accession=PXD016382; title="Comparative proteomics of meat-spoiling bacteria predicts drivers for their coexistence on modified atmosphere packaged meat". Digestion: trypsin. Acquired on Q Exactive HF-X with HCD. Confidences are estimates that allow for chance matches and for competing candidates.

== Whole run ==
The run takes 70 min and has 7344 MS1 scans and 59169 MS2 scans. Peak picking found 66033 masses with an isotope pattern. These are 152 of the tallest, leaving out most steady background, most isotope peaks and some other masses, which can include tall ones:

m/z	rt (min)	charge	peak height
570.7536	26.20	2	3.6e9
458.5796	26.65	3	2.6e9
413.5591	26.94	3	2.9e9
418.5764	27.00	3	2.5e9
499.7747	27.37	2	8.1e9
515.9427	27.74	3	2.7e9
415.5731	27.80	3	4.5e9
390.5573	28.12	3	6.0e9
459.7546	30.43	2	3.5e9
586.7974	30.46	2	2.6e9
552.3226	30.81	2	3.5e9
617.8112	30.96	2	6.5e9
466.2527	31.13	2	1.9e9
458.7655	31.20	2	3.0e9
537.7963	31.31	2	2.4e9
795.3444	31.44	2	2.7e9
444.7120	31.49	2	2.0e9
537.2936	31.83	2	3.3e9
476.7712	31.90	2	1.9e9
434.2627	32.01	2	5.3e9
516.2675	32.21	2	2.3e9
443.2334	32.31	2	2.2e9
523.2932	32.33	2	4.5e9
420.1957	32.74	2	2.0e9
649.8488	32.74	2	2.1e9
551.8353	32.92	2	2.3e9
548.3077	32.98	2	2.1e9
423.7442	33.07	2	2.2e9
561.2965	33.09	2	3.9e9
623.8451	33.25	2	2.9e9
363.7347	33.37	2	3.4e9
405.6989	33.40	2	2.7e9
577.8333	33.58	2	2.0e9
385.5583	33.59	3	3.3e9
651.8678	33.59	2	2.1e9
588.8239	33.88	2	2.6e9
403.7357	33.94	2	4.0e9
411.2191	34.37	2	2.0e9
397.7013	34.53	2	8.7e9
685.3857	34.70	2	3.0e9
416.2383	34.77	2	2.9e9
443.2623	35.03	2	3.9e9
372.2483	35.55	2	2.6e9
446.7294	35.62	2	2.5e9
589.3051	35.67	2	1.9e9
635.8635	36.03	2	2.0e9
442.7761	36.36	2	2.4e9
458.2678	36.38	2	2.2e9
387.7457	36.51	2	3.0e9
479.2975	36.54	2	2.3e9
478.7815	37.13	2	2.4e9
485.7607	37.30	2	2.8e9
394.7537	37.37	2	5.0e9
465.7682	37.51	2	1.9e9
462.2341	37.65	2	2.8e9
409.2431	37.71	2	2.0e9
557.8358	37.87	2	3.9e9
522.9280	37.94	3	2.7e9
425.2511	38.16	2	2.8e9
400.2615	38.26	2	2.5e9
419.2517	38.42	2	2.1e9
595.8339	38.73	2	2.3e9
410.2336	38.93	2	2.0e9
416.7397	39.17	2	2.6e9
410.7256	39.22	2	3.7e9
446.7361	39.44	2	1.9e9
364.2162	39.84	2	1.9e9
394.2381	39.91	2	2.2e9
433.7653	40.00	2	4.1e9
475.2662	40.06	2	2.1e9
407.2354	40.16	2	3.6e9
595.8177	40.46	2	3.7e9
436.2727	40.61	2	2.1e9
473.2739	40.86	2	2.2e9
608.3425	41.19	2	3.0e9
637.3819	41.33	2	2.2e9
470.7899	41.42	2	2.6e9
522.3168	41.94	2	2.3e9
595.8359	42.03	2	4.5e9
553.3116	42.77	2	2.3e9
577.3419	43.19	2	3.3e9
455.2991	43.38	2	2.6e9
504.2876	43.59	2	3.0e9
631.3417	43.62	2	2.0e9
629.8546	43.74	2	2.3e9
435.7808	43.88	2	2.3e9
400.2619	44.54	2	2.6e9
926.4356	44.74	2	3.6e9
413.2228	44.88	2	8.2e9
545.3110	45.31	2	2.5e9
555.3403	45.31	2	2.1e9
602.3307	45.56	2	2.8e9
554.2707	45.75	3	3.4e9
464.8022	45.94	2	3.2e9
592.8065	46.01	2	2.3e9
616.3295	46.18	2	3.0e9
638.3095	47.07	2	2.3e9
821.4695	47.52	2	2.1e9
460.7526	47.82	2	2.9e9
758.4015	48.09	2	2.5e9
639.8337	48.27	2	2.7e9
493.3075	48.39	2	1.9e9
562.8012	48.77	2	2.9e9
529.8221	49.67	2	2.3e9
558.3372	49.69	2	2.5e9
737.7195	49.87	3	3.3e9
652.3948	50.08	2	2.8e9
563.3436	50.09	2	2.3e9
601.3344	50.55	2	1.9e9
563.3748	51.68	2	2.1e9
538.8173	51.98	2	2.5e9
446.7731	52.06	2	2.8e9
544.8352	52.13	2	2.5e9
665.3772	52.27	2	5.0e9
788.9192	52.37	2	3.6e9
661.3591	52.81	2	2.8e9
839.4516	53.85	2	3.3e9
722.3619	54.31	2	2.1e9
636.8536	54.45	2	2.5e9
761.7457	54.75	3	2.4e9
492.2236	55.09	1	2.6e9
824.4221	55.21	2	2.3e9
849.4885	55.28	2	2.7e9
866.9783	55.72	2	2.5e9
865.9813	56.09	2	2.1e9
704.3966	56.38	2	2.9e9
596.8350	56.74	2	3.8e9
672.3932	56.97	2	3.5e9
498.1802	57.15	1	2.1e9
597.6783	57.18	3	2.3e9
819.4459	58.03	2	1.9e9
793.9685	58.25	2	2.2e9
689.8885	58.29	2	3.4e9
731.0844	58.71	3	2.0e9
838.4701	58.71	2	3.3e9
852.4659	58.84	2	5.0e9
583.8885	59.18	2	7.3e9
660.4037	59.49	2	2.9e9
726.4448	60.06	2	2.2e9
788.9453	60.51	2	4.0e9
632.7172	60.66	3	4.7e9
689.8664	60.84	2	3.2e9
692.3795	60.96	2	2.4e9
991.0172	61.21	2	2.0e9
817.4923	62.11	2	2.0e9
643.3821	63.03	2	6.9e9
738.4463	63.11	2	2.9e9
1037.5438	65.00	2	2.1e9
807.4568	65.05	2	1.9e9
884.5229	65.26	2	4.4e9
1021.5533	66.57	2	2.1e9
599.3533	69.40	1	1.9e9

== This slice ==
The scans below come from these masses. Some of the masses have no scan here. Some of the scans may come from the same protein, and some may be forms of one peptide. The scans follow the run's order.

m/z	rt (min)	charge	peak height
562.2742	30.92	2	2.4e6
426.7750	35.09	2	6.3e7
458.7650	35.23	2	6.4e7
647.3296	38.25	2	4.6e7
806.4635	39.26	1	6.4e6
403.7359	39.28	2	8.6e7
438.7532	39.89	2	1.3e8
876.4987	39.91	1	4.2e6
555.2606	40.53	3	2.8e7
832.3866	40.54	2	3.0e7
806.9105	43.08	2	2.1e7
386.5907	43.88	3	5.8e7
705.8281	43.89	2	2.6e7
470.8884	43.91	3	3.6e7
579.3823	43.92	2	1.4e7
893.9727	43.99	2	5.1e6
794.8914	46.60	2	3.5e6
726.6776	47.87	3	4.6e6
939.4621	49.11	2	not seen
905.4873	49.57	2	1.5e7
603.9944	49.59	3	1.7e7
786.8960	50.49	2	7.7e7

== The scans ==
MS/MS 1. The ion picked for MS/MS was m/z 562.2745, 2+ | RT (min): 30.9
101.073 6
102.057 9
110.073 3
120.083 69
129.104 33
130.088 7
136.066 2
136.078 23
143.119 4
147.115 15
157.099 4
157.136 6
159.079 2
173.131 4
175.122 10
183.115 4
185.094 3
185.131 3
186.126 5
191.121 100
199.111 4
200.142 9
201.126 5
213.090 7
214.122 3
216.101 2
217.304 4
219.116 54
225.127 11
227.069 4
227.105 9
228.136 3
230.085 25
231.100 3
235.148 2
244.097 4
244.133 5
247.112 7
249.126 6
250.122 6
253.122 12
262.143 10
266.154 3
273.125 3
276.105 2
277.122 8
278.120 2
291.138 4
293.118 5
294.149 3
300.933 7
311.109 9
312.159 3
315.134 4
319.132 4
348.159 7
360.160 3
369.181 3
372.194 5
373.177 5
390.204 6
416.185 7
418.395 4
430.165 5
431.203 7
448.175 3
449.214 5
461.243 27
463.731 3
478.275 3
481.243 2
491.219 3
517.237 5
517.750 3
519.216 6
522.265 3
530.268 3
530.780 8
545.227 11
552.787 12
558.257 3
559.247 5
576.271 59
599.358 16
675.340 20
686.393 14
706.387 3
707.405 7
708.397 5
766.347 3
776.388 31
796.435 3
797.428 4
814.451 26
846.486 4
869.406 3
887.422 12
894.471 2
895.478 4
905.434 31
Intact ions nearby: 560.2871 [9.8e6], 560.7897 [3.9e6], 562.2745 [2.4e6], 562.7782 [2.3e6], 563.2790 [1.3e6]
Labelled peaks:
147.115 y(1)
262.143 y(2)
390.204 y(3)
461.243 y(4)
576.271 y(5)
675.340 y(6)
776.388 y(7)
905.434 y(8)
219.116 b(2)
348.159 b(3)
449.214 b(4)
129.104 y(1)-H2O
130.088 y(1)-NH3
244.133 y(2)-H2O
372.194 y(3)-H2O
373.177 y(3)-NH3
558.257 y(5)-H2O
559.247 y(5)-NH3
887.422 y(8)-H2O
517.750 y(9)-H2O++
431.203 b(4)-H2O
530.268 b(5)-H2O
191.121 a(2)
173.131 int TV-CO
183.115 int TV-H2O
201.126 int TV
213.090 int ET-H2O
216.101 int QD-CO
231.100 int ET
244.097 int QD
249.126 int FE-CO
277.122 int FE
315.134 int N(deam)AQ
430.165 int N(deam)AQD
101.073 imm Q
102.057 imm E
120.083 imm F
Peptide call: AFETVN(deam)AQDK
Confidence: 0.99
Other contenders: none found

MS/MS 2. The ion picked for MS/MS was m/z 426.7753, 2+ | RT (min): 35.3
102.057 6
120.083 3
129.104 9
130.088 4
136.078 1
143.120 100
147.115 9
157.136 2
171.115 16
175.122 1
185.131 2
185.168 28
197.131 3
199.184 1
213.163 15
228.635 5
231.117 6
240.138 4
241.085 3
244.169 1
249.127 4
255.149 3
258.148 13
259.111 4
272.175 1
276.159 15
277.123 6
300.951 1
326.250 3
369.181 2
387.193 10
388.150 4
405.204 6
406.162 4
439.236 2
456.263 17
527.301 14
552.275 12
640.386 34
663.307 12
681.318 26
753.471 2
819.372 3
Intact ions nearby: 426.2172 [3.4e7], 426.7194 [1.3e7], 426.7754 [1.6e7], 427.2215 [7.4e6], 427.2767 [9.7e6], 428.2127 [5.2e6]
Labelled peaks:
175.122 y(1)
272.175 y(2)
456.263 y(4)
228.635 y(4)++
527.301 y(5)
640.386 y(6)
753.471 y(7)
213.163 b(2)
326.250 b(3)
255.149 y(2)-NH3
439.236 y(4)-NH3
185.168 a(2)
Peptide call: VIIAPSPR
Confidence: 0.99
Other contenders: none found

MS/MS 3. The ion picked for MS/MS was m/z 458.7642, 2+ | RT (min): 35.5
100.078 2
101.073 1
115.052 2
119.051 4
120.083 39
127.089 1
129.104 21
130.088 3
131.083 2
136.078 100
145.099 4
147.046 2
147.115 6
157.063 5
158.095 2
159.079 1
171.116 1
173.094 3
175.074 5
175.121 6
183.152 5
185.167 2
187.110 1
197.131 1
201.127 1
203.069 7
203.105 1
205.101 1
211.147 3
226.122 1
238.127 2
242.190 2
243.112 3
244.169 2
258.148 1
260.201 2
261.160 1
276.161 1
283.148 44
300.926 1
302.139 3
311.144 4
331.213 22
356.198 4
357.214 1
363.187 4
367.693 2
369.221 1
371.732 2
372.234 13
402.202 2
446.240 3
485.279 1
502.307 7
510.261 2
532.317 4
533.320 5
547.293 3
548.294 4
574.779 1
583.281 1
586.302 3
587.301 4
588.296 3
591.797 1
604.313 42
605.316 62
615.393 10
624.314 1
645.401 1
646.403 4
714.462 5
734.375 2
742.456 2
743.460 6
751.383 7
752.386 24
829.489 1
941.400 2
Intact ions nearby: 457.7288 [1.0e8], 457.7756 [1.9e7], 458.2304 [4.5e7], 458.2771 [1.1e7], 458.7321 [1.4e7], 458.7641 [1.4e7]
Labelled peaks:
147.115 y(1)
260.201 y(2)
502.307 y(4)
615.393 y(5)
714.462 y(6)
829.489 y(7)
203.069 b(2)
302.139 b(3)
129.104 y(1)-H2O
130.088 y(1)-NH3
242.190 y(2)-H2O
485.279 y(4)-NH3
175.074 a(2)
101.073 imm Q
Peptide call: SDVINQIK
Confidence: 0.90
Other contenders: none found

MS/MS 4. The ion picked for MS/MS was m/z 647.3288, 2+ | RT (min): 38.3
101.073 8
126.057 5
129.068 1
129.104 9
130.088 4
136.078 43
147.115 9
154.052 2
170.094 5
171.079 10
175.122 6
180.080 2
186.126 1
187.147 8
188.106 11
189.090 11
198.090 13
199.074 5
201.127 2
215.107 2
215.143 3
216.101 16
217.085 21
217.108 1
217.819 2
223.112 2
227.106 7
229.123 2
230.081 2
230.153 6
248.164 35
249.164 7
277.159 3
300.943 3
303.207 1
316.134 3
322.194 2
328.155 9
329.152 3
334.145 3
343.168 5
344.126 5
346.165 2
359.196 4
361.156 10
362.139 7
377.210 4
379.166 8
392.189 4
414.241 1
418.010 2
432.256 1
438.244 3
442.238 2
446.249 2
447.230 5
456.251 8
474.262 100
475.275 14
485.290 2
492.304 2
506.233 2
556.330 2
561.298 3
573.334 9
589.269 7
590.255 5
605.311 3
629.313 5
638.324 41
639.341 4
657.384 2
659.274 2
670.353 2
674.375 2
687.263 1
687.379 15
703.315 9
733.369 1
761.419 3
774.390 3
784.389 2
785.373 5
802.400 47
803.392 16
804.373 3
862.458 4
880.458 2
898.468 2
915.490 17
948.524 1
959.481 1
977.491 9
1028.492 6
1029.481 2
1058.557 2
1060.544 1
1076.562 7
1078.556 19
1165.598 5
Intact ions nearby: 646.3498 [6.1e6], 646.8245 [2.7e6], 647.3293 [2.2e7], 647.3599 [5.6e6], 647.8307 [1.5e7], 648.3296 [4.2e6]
Labelled peaks:
147.115 y(1)
248.164 y(2)
377.210 y(3)
474.262 y(4)
573.334 y(5)
687.379 y(6)
802.400 y(7)
915.490 y(8)
1078.556 y(9)
1165.598 y(10)
216.101 b(2)
379.166 b(3)
129.104 y(1)-H2O
130.088 y(1)-NH3
230.153 y(2)-H2O
359.196 y(3)-H2O
456.251 y(4)-H2O
670.353 y(6)-NH3
784.389 y(7)-H2O
785.373 y(7)-NH3
898.468 y(8)-NH3
1060.544 y(9)-H2O
198.090 b(2)-H2O
199.074 b(2)-NH3
361.156 b(3)-H2O
362.139 b(3)-NH3
589.269 b(5)-H2O
590.255 b(5)-NH3
703.315 b(6)-H2O
1028.492 b(9)-H2O
101.073 a(1)
188.106 a(2)
638.324 prec-H2O++
201.127 int LD-CO
227.106 int PE
229.123 int LD
230.081 int DN
249.164 int YL-CO
277.159 int YL
328.155 int PET
329.152 int DNV
343.168 int LDN
392.189 int YLD
442.238 int LDNV
506.233 int YLDN
136.078 imm Y
Peptide call: QSYLDNVPETK
Confidence: 0.99
Other contenders: none found

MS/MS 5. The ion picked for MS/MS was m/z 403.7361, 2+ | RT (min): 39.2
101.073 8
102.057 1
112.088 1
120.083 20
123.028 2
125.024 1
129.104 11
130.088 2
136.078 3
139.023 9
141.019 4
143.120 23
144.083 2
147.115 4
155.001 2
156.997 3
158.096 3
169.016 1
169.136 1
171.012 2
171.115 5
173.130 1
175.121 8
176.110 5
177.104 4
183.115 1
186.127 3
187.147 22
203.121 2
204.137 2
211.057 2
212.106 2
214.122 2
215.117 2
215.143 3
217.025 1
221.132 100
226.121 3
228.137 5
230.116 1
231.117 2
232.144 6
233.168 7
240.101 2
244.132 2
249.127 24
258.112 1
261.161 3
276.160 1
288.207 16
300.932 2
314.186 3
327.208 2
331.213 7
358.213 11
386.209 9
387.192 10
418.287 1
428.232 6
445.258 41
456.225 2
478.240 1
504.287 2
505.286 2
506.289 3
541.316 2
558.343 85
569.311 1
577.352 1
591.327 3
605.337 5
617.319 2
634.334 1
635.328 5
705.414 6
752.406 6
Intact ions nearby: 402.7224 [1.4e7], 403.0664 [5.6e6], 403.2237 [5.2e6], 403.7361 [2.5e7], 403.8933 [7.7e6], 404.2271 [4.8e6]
Labelled peaks:
175.121 y(1)
232.144 y(2)
331.213 y(3)
445.258 y(4)
558.343 y(5)
705.414 y(6)
249.127 b(2)
158.096 y(1)-NH3
215.117 y(2)-NH3
314.186 y(3)-NH3
428.232 y(4)-NH3
541.316 y(5)-NH3
231.117 b(2)-H2O
221.132 a(2)
186.127 int NV-CO
214.122 int NV
228.137 int IN
327.208 int INV
112.088 imm R-NH3
120.083 imm F
Peptide call: TFINVGR
Confidence: 0.99
Other contenders: none found

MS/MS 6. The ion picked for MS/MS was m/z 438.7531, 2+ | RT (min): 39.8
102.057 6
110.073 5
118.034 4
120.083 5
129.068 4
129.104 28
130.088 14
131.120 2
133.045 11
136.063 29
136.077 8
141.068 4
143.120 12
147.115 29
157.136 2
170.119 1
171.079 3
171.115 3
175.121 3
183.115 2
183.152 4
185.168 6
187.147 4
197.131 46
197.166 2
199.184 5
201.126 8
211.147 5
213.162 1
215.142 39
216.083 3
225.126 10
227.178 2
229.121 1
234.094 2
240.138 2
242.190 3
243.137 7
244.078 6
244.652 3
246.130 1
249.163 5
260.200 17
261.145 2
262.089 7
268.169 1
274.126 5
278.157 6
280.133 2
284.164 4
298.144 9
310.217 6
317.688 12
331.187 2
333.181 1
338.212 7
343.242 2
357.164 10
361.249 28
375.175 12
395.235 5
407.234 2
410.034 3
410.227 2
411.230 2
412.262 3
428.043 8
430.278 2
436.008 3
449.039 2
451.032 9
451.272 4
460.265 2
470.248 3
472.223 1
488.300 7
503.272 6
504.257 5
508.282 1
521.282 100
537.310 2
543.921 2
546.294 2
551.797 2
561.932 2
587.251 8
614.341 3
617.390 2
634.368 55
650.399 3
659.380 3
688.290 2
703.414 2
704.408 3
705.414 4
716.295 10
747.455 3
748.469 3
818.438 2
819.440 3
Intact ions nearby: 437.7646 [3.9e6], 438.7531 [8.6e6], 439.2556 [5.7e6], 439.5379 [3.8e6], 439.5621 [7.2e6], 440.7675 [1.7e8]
Labelled peaks:
147.115 y(1)
260.200 y(2)
361.249 y(3)
521.282 y(4)
261.145 y(4)++
634.368 y(5)
317.688 y(5)++
747.455 y(6)
243.137 b(2)
129.104 y(1)-H2O
130.088 y(1)-NH3
242.190 y(2)-H2O
343.242 y(3)-H2O
503.272 y(4)-H2O
504.257 y(4)-NH3
225.126 b(2)-H2O
338.212 b(3)-H2O
102.057 a(1)
215.142 a(2)
199.184 int LI-CO
227.178 int LI
234.094 int C(cam)T-CO
244.078 int C(cam)T-H2O
246.130 int IC(cam)-CO
262.089 int C(cam)T
274.126 int IC(cam)
357.164 int IC(cam)T-H2O
375.175 int IC(cam)T
133.045 imm C(cam)
Peptide call: ELIC(cam)TLK
Confidence: 0.99
Other contenders: none found
Probably mixed in: REEGDELPIMK, 3+, precursor 439.56. Ions: y(2) 278.157, b(4) 472.223, y(4) 488.300, b(5) 587.251, b(6) 716.295

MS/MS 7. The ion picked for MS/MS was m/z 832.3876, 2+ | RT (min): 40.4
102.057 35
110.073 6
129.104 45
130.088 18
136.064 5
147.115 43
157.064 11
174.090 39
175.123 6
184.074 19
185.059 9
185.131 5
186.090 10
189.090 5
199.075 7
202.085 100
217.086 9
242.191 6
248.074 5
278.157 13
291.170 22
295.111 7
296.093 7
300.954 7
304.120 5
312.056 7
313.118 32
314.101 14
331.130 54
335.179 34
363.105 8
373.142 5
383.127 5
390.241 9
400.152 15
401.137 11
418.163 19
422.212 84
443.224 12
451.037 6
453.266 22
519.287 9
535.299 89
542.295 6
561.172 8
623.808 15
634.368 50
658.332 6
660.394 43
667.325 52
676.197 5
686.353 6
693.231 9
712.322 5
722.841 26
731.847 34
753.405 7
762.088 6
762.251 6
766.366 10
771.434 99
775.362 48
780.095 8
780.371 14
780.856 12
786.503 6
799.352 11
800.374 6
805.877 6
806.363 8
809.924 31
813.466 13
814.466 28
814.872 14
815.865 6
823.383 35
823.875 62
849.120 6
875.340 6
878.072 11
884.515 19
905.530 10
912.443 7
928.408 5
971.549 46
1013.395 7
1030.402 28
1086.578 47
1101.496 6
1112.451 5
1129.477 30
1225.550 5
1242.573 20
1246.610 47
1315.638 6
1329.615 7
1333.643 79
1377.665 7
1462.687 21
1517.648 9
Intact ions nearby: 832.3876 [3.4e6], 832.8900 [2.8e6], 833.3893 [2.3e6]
Labelled peaks:
147.115 y(1)
278.157 y(2)
335.179 y(3)
422.212 y(4)
535.299 y(5)
634.368 y(6)
771.434 y(7)
884.515 y(8)
971.549 y(9)
1086.578 y(10)
1246.610 y(11)
623.808 y(11)++
1333.643 y(12)
667.325 y(12)++
1462.687 y(13)
731.847 y(13)++
775.362 y(14)++
202.085 b(2)
331.130 b(3)
418.163 b(4)
693.231 b(6)
1030.402 b(9)
1129.477 b(10)
1517.648 b(14)
129.104 y(1)-H2O
130.088 y(1)-NH3
1315.638 y(12)-H2O
722.841 y(13)-H2O++
184.074 b(2)-H2O
185.059 b(2)-NH3
313.118 b(3)-H2O
314.101 b(3)-NH3
400.152 b(4)-H2O
401.137 b(4)-NH3
561.172 b(5)-NH3
676.197 b(6)-NH3
762.251 b(7)-H2O
875.340 b(8)-H2O
1112.451 b(10)-NH3
174.090 a(2)
823.383 prec-H2O++
823.875 prec-NH3++
189.090 int SE-CO
199.075 int SE-H2O
217.086 int SE
248.074 int SC(cam)
304.120 int SES
363.105 int SC(cam)D
102.057 imm E
110.073 imm H
Peptide call: NSESC(cam)DSIHVLSGMK
Confidence: 0.99
Other contenders: none found

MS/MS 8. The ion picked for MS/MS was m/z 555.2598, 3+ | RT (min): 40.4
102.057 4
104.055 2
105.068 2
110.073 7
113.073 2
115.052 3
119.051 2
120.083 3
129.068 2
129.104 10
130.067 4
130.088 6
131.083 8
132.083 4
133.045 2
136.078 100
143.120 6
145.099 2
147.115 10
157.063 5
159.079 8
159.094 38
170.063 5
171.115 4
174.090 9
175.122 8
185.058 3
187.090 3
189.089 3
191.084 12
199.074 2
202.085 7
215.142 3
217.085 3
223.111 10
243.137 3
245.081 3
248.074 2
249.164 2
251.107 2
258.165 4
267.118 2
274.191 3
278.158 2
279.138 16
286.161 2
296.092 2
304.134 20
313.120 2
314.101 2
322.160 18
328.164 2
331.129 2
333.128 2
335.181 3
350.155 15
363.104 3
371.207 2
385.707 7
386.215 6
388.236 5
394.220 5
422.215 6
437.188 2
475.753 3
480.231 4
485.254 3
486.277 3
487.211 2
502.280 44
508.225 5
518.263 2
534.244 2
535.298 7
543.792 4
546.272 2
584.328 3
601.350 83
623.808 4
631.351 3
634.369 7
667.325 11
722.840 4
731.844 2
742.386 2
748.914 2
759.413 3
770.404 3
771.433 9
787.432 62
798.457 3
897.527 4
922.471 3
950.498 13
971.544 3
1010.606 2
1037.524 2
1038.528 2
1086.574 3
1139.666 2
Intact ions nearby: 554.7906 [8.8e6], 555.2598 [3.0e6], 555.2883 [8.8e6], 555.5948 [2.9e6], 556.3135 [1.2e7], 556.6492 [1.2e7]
Same neutral mass as scan 7, in a different charge state and at about the same time. Shared peaks include scan 7's y(5), y(6), y(7), y(9), y(10), y(11)++, y(12)++ and y(13)++.
Labelled peaks:
147.115 y(1)
278.158 y(2)
335.181 y(3)
422.215 y(4)
535.298 y(5)
634.369 y(6)
771.433 y(7)
386.215 y(7)++
971.544 y(9)
486.277 y(9)++
1086.574 y(10)
543.792 y(10)++
623.808 y(11)++
667.325 y(12)++
731.844 y(13)++
202.085 b(2)
331.129 b(3)
129.104 y(1)-H2O
130.088 y(1)-NH3
722.840 y(13)-H2O++
185.058 b(2)-NH3
313.120 b(3)-H2O
314.101 b(3)-NH3
174.090 a(2)
102.057 imm E
104.055 imm M
110.073 imm H
133.045 imm C(cam)
Peptide call: NSESC(cam)DSIHVLSGMK
Confidence: 0.99
Other contenders: none found

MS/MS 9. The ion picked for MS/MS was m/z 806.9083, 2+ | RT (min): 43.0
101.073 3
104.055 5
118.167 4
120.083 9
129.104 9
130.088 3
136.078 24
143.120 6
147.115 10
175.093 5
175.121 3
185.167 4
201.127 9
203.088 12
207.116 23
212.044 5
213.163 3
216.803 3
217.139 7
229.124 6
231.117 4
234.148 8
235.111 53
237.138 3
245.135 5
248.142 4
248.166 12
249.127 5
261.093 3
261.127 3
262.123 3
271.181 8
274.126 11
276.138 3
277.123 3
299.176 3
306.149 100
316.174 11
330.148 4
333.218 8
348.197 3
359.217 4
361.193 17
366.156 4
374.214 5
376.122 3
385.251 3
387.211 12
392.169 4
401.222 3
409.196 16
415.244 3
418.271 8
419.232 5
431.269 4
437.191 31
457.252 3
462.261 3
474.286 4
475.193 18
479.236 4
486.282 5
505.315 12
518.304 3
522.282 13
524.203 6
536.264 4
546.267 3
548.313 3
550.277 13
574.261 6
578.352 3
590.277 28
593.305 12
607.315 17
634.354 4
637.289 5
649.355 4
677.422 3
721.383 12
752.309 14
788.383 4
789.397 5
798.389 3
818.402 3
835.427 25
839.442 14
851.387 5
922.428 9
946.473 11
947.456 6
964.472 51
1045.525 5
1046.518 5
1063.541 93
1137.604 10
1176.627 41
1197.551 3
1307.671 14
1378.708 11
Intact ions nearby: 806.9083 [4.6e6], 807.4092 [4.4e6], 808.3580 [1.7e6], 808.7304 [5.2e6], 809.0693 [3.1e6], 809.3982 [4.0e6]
Labelled peaks:
147.115 y(1)
248.166 y(2)
418.271 y(4)
634.354 y(6)
721.383 y(7)
361.193 y(7)++
835.427 y(8)
964.472 y(9)
1063.541 y(10)
1176.627 y(11)
1307.671 y(12)
1378.708 y(13)
235.111 b(2)
306.149 b(3)
437.191 b(4)
550.277 b(5)
129.104 y(1)-H2O
130.088 y(1)-NH3
818.402 y(8)-NH3
1045.525 y(10)-H2O
1046.518 y(10)-NH3
207.116 a(2)
409.196 a(4)
522.282 a(5)
798.389 prec-NH3++
175.093 int AM-CO
185.167 int IV-CO
201.127 int VE-CO
203.088 int AM
213.163 int IV
217.139 int MI-CO
229.124 int VE
245.135 int MI
274.126 int AAM
316.174 int AMI
387.211 int AAMI
415.244 int AMIV
104.055 imm M
136.078 imm Y
Peptide call: YAAMIVENSESGITK
Confidence: 0.99
Other contenders: none found

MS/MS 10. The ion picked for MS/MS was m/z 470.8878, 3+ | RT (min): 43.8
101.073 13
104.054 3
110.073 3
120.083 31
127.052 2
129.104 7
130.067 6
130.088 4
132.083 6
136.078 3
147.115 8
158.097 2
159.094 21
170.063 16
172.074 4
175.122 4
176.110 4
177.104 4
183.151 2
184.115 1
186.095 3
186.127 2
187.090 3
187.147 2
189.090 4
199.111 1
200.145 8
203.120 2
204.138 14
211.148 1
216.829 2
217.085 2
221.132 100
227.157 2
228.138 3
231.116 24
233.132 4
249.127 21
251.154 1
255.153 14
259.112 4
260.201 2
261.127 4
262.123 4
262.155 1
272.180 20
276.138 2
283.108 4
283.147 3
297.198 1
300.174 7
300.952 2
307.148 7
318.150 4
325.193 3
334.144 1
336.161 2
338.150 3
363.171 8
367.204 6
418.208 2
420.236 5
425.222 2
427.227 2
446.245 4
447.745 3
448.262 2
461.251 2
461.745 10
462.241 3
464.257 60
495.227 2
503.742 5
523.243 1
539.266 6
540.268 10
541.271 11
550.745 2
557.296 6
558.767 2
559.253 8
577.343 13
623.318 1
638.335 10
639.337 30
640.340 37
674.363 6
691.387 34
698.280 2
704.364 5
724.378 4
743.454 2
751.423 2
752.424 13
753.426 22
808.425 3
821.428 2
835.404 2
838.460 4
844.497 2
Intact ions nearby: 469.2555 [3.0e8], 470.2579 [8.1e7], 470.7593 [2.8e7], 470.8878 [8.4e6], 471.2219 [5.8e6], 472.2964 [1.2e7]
Labelled peaks:
147.115 y(1)
307.148 y(2)
420.236 y(3)
557.296 y(4)
704.364 y(5)
835.404 y(6)
418.208 y(6)++
503.742 y(8)++
336.161 y(8)+++
129.104 y(1)-H2O
130.088 y(1)-NH3
540.268 y(4)-NH3
495.227 y(8)-NH3++
559.253 y(9)-NH3++
259.112 b(2)-H2O
249.127 a(2)
101.073 imm Q
104.054 imm M
110.073 imm H
120.083 imm F
Peptide call: EFQGNMFHLC(cam)K
Confidence: 0.99
Other contenders: none found

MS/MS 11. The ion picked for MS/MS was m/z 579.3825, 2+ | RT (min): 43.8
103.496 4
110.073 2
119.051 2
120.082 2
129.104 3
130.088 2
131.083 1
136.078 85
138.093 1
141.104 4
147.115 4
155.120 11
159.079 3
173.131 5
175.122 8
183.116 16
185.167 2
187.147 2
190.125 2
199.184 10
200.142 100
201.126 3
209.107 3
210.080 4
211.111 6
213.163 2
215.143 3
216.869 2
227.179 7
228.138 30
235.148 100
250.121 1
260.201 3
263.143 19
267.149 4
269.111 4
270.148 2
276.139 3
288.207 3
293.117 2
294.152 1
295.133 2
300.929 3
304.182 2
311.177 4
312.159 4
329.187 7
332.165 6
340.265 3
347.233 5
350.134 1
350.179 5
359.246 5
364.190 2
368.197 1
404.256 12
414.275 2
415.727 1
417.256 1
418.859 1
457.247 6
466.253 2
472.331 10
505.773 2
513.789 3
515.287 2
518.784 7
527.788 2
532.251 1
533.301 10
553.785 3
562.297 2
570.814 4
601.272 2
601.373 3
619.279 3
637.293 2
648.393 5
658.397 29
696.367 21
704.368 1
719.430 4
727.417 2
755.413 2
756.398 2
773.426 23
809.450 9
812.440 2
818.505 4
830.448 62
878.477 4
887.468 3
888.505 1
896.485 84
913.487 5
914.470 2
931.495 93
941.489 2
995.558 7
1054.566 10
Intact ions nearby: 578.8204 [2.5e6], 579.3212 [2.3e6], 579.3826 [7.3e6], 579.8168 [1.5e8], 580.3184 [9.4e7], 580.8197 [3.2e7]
Labelled peaks:
147.115 y(1)
260.201 y(2)
414.275 y(4)
648.393 y(6)
719.430 y(7)
818.505 y(8)
227.179 b(2)
340.265 b(3)
129.104 y(1)-H2O
130.088 y(1)-NH3
199.184 a(2)
110.073 imm H
Peptide call: LILVAPHGPLK
Confidence: 0.90
Other contenders: none found
Probably mixed in: YVSLYEGSLK, 2+, precursor 579.82. Ions: b(2) 263.143, y(3) 347.233, b(3) 350.179, y(4) 404.256, y(5) 533.301, y(6) 696.367, y(7) 809.450, y(8) 896.485, y(9) 995.558

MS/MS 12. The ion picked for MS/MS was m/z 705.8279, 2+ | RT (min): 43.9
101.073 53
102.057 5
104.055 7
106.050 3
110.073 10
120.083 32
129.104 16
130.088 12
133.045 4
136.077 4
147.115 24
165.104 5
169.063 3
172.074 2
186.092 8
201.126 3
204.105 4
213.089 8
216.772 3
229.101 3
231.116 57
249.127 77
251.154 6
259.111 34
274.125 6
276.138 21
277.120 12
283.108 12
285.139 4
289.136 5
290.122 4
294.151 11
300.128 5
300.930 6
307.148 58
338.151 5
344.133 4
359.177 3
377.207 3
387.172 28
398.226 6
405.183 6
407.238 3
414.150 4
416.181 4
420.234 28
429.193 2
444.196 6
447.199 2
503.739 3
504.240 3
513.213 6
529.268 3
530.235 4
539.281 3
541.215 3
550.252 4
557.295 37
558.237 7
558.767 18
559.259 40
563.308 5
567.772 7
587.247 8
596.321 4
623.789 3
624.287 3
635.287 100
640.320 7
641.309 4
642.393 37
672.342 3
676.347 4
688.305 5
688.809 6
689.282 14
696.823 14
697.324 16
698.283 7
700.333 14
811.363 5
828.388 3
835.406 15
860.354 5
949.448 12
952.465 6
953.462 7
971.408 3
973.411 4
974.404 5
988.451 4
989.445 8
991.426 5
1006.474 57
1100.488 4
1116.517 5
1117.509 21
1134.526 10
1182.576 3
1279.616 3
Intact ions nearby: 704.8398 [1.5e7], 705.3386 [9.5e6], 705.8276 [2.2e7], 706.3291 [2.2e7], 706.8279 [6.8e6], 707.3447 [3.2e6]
Same neutral mass as scan 10, in a different charge state and at about the same time. The peaks in common include that scan's y(1), y(2), y(3), y(4), y(6) and y(8)++.
Labelled peaks:
147.115 y(1)
307.148 y(2)
420.234 y(3)
557.295 y(4)
835.406 y(6)
949.448 y(7)
1006.474 y(8)
503.739 y(8)++
1134.526 y(9)
567.772 y(9)++
641.309 y(10)++
277.120 b(2)
405.183 b(3)
991.426 b(8)
129.104 y(1)-H2O
130.088 y(1)-NH3
289.136 y(2)-H2O
290.122 y(2)-NH3
539.281 y(4)-H2O
989.445 y(8)-NH3
1117.509 y(9)-NH3
559.259 y(9)-NH3++
259.111 b(2)-H2O
387.172 b(3)-H2O
444.196 b(4)-H2O
558.237 b(5)-H2O
689.282 b(6)-H2O
973.411 b(8)-H2O
974.404 b(8)-NH3
102.057 a(1)
249.127 a(2)
696.823 prec-H2O++
172.074 int GN
186.092 int QG
251.154 int HL
274.125 int LC(cam)
276.138 int FQ
285.139 int FH
398.226 int FHL
416.181 int MFH
529.268 int MFHL
101.073 imm Q
104.055 imm M
110.073 imm H
120.083 imm F
133.045 imm C(cam)
504.240 y(8)++ isotope
697.324 prec-H2O++ isotope
Peptide call: EFQGNMFHLC(cam)K
Confidence: 0.99
Other contenders: none found

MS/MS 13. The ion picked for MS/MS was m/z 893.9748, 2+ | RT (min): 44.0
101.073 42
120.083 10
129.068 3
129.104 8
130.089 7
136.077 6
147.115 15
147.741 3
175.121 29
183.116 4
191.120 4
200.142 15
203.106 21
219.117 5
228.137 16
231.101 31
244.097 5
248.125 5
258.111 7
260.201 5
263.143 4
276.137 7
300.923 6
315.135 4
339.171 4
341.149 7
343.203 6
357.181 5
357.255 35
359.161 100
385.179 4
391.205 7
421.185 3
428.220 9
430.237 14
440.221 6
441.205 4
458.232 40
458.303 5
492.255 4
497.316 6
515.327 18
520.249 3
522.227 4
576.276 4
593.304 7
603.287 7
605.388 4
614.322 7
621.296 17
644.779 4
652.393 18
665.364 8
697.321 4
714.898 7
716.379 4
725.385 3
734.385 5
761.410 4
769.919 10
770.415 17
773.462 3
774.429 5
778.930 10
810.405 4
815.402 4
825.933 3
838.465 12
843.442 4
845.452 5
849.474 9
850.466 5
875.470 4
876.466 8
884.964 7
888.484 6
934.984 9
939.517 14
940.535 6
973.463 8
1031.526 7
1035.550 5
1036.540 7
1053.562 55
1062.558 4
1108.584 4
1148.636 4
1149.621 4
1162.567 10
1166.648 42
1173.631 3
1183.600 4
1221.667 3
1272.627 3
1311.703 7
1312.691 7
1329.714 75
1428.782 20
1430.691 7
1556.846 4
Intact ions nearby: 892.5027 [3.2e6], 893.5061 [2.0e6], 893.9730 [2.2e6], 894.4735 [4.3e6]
Labelled peaks:
147.115 y(1)
260.201 y(2)
357.255 y(3)
458.303 y(4)
515.327 y(5)
652.393 y(6)
838.465 y(7)
939.517 y(8)
1053.562 y(9)
1166.648 y(10)
1329.714 y(11)
665.364 y(11)++
1428.782 y(12)
714.898 y(12)++
1556.846 y(13)
778.930 y(13)++
843.442 y(14)++
231.101 b(2)
359.161 b(3)
458.232 b(4)
621.296 b(5)
734.385 b(6)
1272.627 b(10)
1430.691 b(12)
129.104 y(1)-H2O
130.089 y(1)-NH3
497.316 y(5)-H2O
1035.550 y(9)-H2O
1036.540 y(9)-NH3
1148.636 y(10)-H2O
1149.621 y(10)-NH3
1311.703 y(11)-H2O
1312.691 y(11)-NH3
769.919 y(13)-H2O++
770.415 y(13)-NH3++
341.149 b(3)-H2O
440.221 b(4)-H2O
441.205 b(4)-NH3
603.287 b(5)-H2O
716.379 b(6)-H2O
203.106 a(2)
430.237 a(4)
593.304 a(5)
884.964 prec-H2O++
200.142 int QV-CO
228.137 int QV
258.111 int EQ
263.143 int VY
339.171 int EQV-H2O
357.181 int EQV
391.205 int QVY
492.255 int YINT
520.249 int EQVY
101.073 imm Q
136.077 imm Y
Peptide call: TEQVYINTWHGTPLK
Confidence: 0.99
Other contenders: none found

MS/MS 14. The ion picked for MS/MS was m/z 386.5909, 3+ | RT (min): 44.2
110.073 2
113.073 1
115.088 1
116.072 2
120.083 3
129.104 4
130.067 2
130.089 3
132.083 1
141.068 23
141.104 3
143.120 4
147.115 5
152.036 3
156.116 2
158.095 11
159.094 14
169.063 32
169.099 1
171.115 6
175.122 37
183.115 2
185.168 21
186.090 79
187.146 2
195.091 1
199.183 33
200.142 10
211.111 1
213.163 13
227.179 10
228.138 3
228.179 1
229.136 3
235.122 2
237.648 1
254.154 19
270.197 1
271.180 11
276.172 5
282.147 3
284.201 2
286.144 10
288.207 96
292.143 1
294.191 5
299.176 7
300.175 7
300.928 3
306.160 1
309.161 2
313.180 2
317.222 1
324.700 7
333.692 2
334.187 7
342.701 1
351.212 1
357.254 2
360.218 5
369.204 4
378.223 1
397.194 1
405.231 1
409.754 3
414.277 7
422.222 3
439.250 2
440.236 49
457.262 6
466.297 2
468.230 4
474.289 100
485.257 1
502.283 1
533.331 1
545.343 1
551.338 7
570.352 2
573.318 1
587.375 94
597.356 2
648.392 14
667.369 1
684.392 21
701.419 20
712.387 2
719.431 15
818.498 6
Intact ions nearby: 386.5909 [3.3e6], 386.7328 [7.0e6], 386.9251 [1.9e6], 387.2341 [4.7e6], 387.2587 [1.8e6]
The same neutral mass as scan 11, at another charge and at about the same time. Shared peaks include that scan's b(2), y(1), y(4), y(6), y(7) and y(8).
Labelled peaks:
147.115 y(1)
357.254 y(3)
414.277 y(4)
551.338 y(5)
276.172 y(5)++
648.392 y(6)
324.700 y(6)++
719.431 y(7)
360.218 y(7)++
818.498 y(8)
409.754 y(8)++
466.297 y(9)++
227.179 b(2)
129.104 y(1)-H2O
130.089 y(1)-NH3
199.183 a(2)
110.073 imm H
Peptide call: LILVAPHGPLK
Confidence: 0.90
Other contenders: none found

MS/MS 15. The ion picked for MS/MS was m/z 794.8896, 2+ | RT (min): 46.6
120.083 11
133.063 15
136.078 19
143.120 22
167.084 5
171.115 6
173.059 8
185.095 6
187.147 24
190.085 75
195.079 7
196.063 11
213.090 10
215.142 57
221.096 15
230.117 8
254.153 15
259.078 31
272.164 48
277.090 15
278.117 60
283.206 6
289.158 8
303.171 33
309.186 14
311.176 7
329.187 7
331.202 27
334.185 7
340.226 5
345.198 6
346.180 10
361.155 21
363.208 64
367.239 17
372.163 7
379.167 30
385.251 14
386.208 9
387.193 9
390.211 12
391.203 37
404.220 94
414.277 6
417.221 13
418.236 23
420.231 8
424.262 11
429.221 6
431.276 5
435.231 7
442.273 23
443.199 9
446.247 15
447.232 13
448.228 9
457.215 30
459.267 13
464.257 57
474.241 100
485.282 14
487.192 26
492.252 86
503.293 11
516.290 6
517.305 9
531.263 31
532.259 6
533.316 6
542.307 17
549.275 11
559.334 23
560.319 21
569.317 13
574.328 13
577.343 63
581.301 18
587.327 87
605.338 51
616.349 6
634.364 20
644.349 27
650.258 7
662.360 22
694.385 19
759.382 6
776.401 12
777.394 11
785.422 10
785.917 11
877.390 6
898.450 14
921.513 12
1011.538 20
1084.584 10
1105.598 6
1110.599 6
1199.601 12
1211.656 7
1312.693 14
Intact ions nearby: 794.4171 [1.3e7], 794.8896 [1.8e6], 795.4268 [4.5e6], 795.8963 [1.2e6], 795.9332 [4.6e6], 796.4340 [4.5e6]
Labelled peaks:
331.202 y(3)
418.236 y(4)
581.301 y(5)
694.385 y(6)
921.513 y(8)
1084.584 y(9)
1199.601 y(10)
1312.693 y(11)
277.090 b(2)
213.090 b(2)-CH4SO
259.078 b(2)-H2O
372.163 b(3)-H2O
487.192 b(4)-H2O
650.258 b(5)-H2O
877.390 b(7)-H2O
136.078 imm Y
Peptide call: EM(ox)LDYQVIYSPSK
Confidence: 0.90
Other contenders: none found

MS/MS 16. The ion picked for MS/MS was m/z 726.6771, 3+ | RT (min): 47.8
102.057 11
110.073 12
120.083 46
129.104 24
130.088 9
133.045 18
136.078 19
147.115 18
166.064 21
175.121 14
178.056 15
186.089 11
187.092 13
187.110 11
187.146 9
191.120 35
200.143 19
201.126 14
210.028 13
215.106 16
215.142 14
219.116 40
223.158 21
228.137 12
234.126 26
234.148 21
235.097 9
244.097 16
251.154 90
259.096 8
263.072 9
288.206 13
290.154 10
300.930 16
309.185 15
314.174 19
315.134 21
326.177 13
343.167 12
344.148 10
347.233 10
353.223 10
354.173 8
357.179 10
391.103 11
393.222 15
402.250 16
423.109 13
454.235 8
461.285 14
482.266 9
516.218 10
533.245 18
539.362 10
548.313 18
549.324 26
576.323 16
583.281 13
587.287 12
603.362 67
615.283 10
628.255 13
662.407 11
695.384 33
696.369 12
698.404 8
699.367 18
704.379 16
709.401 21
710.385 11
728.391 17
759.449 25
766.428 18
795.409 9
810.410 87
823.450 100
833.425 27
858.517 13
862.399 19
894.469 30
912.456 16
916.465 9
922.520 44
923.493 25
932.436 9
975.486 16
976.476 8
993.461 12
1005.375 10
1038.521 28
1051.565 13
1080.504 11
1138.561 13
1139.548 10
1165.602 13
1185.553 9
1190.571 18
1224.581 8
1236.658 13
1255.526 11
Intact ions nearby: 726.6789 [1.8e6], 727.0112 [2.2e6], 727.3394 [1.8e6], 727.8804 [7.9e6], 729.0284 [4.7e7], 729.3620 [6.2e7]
Labelled peaks:
147.115 y(1)
234.148 y(2)
347.233 y(3)
548.313 y(5)
695.384 y(6)
810.410 y(7)
923.493 y(8)
1038.521 y(9)
1185.553 y(10)
251.154 b(2)
461.285 b(4)
576.323 b(5)
704.379 b(6)
833.425 b(7)
993.461 b(8)
1255.526 b(10)
129.104 y(1)-H2O
130.088 y(1)-NH3
223.158 a(2)
326.177 int PLD
344.148 int DID
357.179 int LDQ
423.109 int C(cam)M(ox)D
454.235 int PLDQ
583.281 int PLDQE
102.057 imm E
110.073 imm H
120.083 imm F
133.045 imm C(cam)
Peptide call: LHPLDQEC(cam)M(ox)DIDFSNLSK
Confidence: 0.99
Other contenders: none found

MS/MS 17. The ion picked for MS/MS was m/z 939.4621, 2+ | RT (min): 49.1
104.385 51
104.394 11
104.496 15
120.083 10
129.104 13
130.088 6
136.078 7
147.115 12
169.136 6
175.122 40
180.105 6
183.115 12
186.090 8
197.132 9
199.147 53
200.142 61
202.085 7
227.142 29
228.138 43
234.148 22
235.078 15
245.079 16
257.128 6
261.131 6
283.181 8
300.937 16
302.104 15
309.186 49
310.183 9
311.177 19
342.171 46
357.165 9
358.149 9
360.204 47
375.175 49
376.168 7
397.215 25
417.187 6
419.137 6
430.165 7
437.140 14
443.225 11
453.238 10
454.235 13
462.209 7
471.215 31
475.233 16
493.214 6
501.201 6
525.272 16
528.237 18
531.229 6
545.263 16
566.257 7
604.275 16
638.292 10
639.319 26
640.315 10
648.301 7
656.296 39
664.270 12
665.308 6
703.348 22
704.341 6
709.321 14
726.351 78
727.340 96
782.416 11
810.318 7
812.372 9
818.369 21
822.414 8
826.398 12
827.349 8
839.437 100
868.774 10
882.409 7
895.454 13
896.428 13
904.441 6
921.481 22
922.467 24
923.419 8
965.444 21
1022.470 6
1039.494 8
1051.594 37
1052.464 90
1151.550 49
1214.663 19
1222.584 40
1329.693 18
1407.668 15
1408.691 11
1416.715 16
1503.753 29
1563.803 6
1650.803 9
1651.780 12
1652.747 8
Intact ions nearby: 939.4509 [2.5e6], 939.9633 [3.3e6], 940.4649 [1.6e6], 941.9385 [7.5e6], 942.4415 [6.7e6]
Labelled peaks:
147.115 y(1)
234.148 y(2)
397.215 y(3)
525.272 y(4)
639.319 y(5)
726.351 y(6)
839.437 y(7)
1051.594 y(9)
1214.663 y(10)
1329.693 y(11)
1416.715 y(12)
1503.753 y(13)
1650.803 y(14)
228.138 b(2)
375.175 b(3)
462.209 b(4)
664.270 b(6)
1039.494 b(9)
129.104 y(1)-H2O
130.088 y(1)-NH3
709.321 y(6)-NH3
822.414 y(7)-NH3
921.481 y(8)-NH3
311.177 b(3)-CH4SO
357.165 b(3)-H2O
358.149 b(3)-NH3
531.229 b(5)-H2O
1022.470 b(9)-NH3
1222.584 b(11)-NH3
200.142 a(2)
437.140 int M(ox)SSD
493.214 int SNQY
136.078 imm Y
Peptide call: NLM(ox)SSDYLVLSNQYSK
Confidence: 0.99
Other contenders: none found

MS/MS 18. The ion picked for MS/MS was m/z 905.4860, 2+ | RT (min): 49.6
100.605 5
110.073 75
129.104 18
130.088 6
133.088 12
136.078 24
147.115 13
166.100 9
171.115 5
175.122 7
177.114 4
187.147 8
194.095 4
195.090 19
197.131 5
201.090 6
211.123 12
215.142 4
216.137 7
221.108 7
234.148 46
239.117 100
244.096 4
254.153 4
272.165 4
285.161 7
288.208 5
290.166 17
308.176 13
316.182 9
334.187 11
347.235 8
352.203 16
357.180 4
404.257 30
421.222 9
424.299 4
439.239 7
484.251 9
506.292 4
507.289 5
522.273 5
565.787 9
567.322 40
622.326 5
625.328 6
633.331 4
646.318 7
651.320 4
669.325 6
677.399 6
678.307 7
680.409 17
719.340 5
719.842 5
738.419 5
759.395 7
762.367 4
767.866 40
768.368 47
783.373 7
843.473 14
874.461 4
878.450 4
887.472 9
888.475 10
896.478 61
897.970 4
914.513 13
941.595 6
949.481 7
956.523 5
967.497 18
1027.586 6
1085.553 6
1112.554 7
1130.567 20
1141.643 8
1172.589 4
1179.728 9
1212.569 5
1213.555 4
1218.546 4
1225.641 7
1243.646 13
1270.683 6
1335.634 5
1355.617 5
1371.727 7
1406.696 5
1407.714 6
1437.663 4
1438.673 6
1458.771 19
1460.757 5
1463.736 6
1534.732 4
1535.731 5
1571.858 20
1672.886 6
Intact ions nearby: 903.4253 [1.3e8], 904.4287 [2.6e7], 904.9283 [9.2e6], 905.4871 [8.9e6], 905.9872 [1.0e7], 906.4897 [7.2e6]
Labelled peaks:
147.115 y(1)
234.148 y(2)
347.235 y(3)
404.257 y(4)
567.322 y(5)
680.409 y(6)
843.473 y(7)
914.513 y(8)
1027.586 y(9)
1141.643 y(10)
1270.683 y(11)
1371.727 y(12)
1458.771 y(13)
1571.858 y(14)
1672.886 y(15)
239.117 b(2)
352.203 b(3)
439.239 b(4)
669.325 b(6)
783.373 b(7)
967.497 b(9)
484.251 b(9)++
1130.567 b(10)
565.787 b(10)++
1243.646 b(11)
622.326 b(11)++
1406.696 b(12)
1463.736 b(13)
129.104 y(1)-H2O
130.088 y(1)-NH3
216.137 y(2)-H2O
221.108 b(2)-H2O
334.187 b(3)-H2O
421.222 b(4)-H2O
522.273 b(5)-H2O
651.320 b(6)-H2O
878.450 b(8)-H2O
949.481 b(9)-H2O
1112.554 b(10)-H2O
1225.641 b(11)-H2O
211.123 a(2)
896.478 prec-H2O++
171.115 int GI
187.147 int TI-CO
197.131 int TI-H2O
215.142 int TI
244.096 int EN
357.180 int ENL
110.073 imm H
136.078 imm Y
Peptide call: HTISTENLAYIYGISK
Confidence: 0.99
Other contenders: none found

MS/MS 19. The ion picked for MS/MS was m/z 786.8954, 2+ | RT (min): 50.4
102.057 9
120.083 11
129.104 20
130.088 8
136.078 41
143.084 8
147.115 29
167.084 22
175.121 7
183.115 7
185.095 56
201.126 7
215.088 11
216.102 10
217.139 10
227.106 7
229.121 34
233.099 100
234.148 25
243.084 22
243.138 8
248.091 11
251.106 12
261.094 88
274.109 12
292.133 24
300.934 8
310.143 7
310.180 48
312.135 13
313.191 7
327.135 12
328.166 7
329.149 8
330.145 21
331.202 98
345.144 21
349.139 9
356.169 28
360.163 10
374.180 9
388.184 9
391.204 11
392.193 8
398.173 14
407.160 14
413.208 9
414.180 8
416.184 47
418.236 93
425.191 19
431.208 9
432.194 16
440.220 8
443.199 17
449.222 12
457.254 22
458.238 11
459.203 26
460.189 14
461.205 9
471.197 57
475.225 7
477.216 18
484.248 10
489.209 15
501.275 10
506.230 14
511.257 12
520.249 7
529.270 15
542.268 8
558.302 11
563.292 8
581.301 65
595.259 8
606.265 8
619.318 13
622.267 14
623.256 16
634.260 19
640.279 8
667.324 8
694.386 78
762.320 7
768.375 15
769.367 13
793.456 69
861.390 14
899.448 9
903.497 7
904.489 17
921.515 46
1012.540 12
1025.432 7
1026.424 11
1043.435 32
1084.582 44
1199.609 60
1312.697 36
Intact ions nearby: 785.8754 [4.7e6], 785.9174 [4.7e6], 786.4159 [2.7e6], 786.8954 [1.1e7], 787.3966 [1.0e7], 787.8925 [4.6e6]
Relative to scan 15, this peptide measures about 15.99 Da lighter. Shared peaks include scan 15's y(3), y(4), y(5), y(6), y(8), y(9), y(10) and y(11). Shifted by that mass: scan 15's b(2) to 261.094.
Labelled peaks:
147.115 y(1)
234.148 y(2)
331.202 y(3)
418.236 y(4)
581.301 y(5)
694.386 y(6)
793.456 y(7)
921.515 y(8)
1084.582 y(9)
1199.609 y(10)
1312.697 y(11)
261.094 b(2)
374.180 b(3)
489.209 b(4)
129.104 y(1)-H2O
130.088 y(1)-NH3
313.191 y(3)-H2O
563.292 y(5)-H2O
904.489 y(8)-NH3
243.084 b(2)-H2O
356.169 b(3)-H2O
471.197 b(4)-H2O
634.260 b(5)-H2O
762.320 b(6)-H2O
861.390 b(7)-H2O
102.057 a(1)
233.099 a(2)
167.084 int SP-H2O
185.095 int SP
201.126 int LD-CO
229.121 int LD
251.106 int YS
292.133 int YQ
360.163 int MLD
391.204 int YQV
407.160 int DYQ
506.230 int DYQV
520.249 int LDYQ
136.078 imm Y
Peptide call: EMLDYQVIYSPSK
Confidence: 0.99
Other contenders: none found

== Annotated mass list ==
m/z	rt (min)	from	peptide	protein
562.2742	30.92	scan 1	AFETVN(deam)AQDK	Glycosyl transferase family 1 domain-containing protein (A0A1D2LXV5)
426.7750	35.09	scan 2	VIIAPSPR	Glycosyl transferase family 1 domain-containing protein (A0A1D2LXV5)
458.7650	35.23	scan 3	SDVINQIK	Glycosyl transferase family 1 domain-containing protein (A0A1D2LXV5)
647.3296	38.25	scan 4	QSYLDNVPETK	Glycosyl transferase family 1 domain-containing protein (A0A1D2LXV5)
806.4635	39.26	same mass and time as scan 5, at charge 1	TFINVGR	Glycosyl transferase family 1 domain-containing protein (A0A1D2LXV5)
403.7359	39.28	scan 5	TFINVGR	Glycosyl transferase family 1 domain-containing protein (A0A1D2LXV5)
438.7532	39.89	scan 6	ELIC(cam)TLK	Glycosyl transferase family 1 domain-containing protein (A0A1D2LXV5)
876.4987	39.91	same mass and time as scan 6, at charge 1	ELIC(cam)TLK	Glycosyl transferase family 1 domain-containing protein (A0A1D2LXV5)
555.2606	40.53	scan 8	NSESC(cam)DSIHVLSGMK	Glycosyl transferase family 1 domain-containing protein (A0A1D2LXV5)
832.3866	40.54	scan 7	NSESC(cam)DSIHVLSGMK	Glycosyl transferase family 1 domain-containing protein (A0A1D2LXV5)
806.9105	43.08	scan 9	YAAMIVENSESGITK	Glycosyl transferase family 1 domain-containing protein (A0A1D2LXV5)
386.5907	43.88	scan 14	LILVAPHGPLK	Glycosyl transferase family 1 domain-containing protein (A0A1D2LXV5)
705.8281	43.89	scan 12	EFQGNMFHLC(cam)K	Glycosyl transferase family 1 domain-containing protein (A0A1D2LXV5)
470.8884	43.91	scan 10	EFQGNMFHLC(cam)K	Glycosyl transferase family 1 domain-containing protein (A0A1D2LXV5)
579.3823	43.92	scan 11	LILVAPHGPLK	Glycosyl transferase family 1 domain-containing protein (A0A1D2LXV5)
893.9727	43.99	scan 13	TEQVYINTWHGTPLK	Glycosyl transferase family 1 domain-containing protein (A0A1D2LXV5)
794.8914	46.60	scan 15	EM(ox)LDYQVIYSPSK	Glycosyl transferase family 1 domain-containing protein (A0A1D2LXV5)
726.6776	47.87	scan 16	LHPLDQEC(cam)M(ox)DIDFSNLSK	Glycosyl transferase family 1 domain-containing protein (A0A1D2LXV5)
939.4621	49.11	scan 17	NLM(ox)SSDYLVLSNQYSK	Glycosyl transferase family 1 domain-containing protein (A0A1D2LXV5)
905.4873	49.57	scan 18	HTISTENLAYIYGISK	Glycosyl transferase family 1 domain-containing protein (A0A1D2LXV5)
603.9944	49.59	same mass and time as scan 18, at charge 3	HTISTENLAYIYGISK	Glycosyl transferase family 1 domain-containing protein (A0A1D2LXV5)
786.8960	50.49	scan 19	EMLDYQVIYSPSK	Glycosyl transferase family 1 domain-containing protein (A0A1D2LXV5)

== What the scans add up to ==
- Scans 1, 2, 3, 4, 5, 6, 7, 8, 9, 10, 11, 12, 13, 14, 15, 16, 17, 18 and 19: 15 peptides of Glycosyl transferase family 1 domain-containing protein (CNY62_04685, A0A1D2LXV5). These scans cover residues 43-53, 123-137, 154-169, 186-193, 255-272, 342-348, 579-589, 614-626, 693-708, 722-728, 741-750, 754-787 and 843-857 of its 891 residues.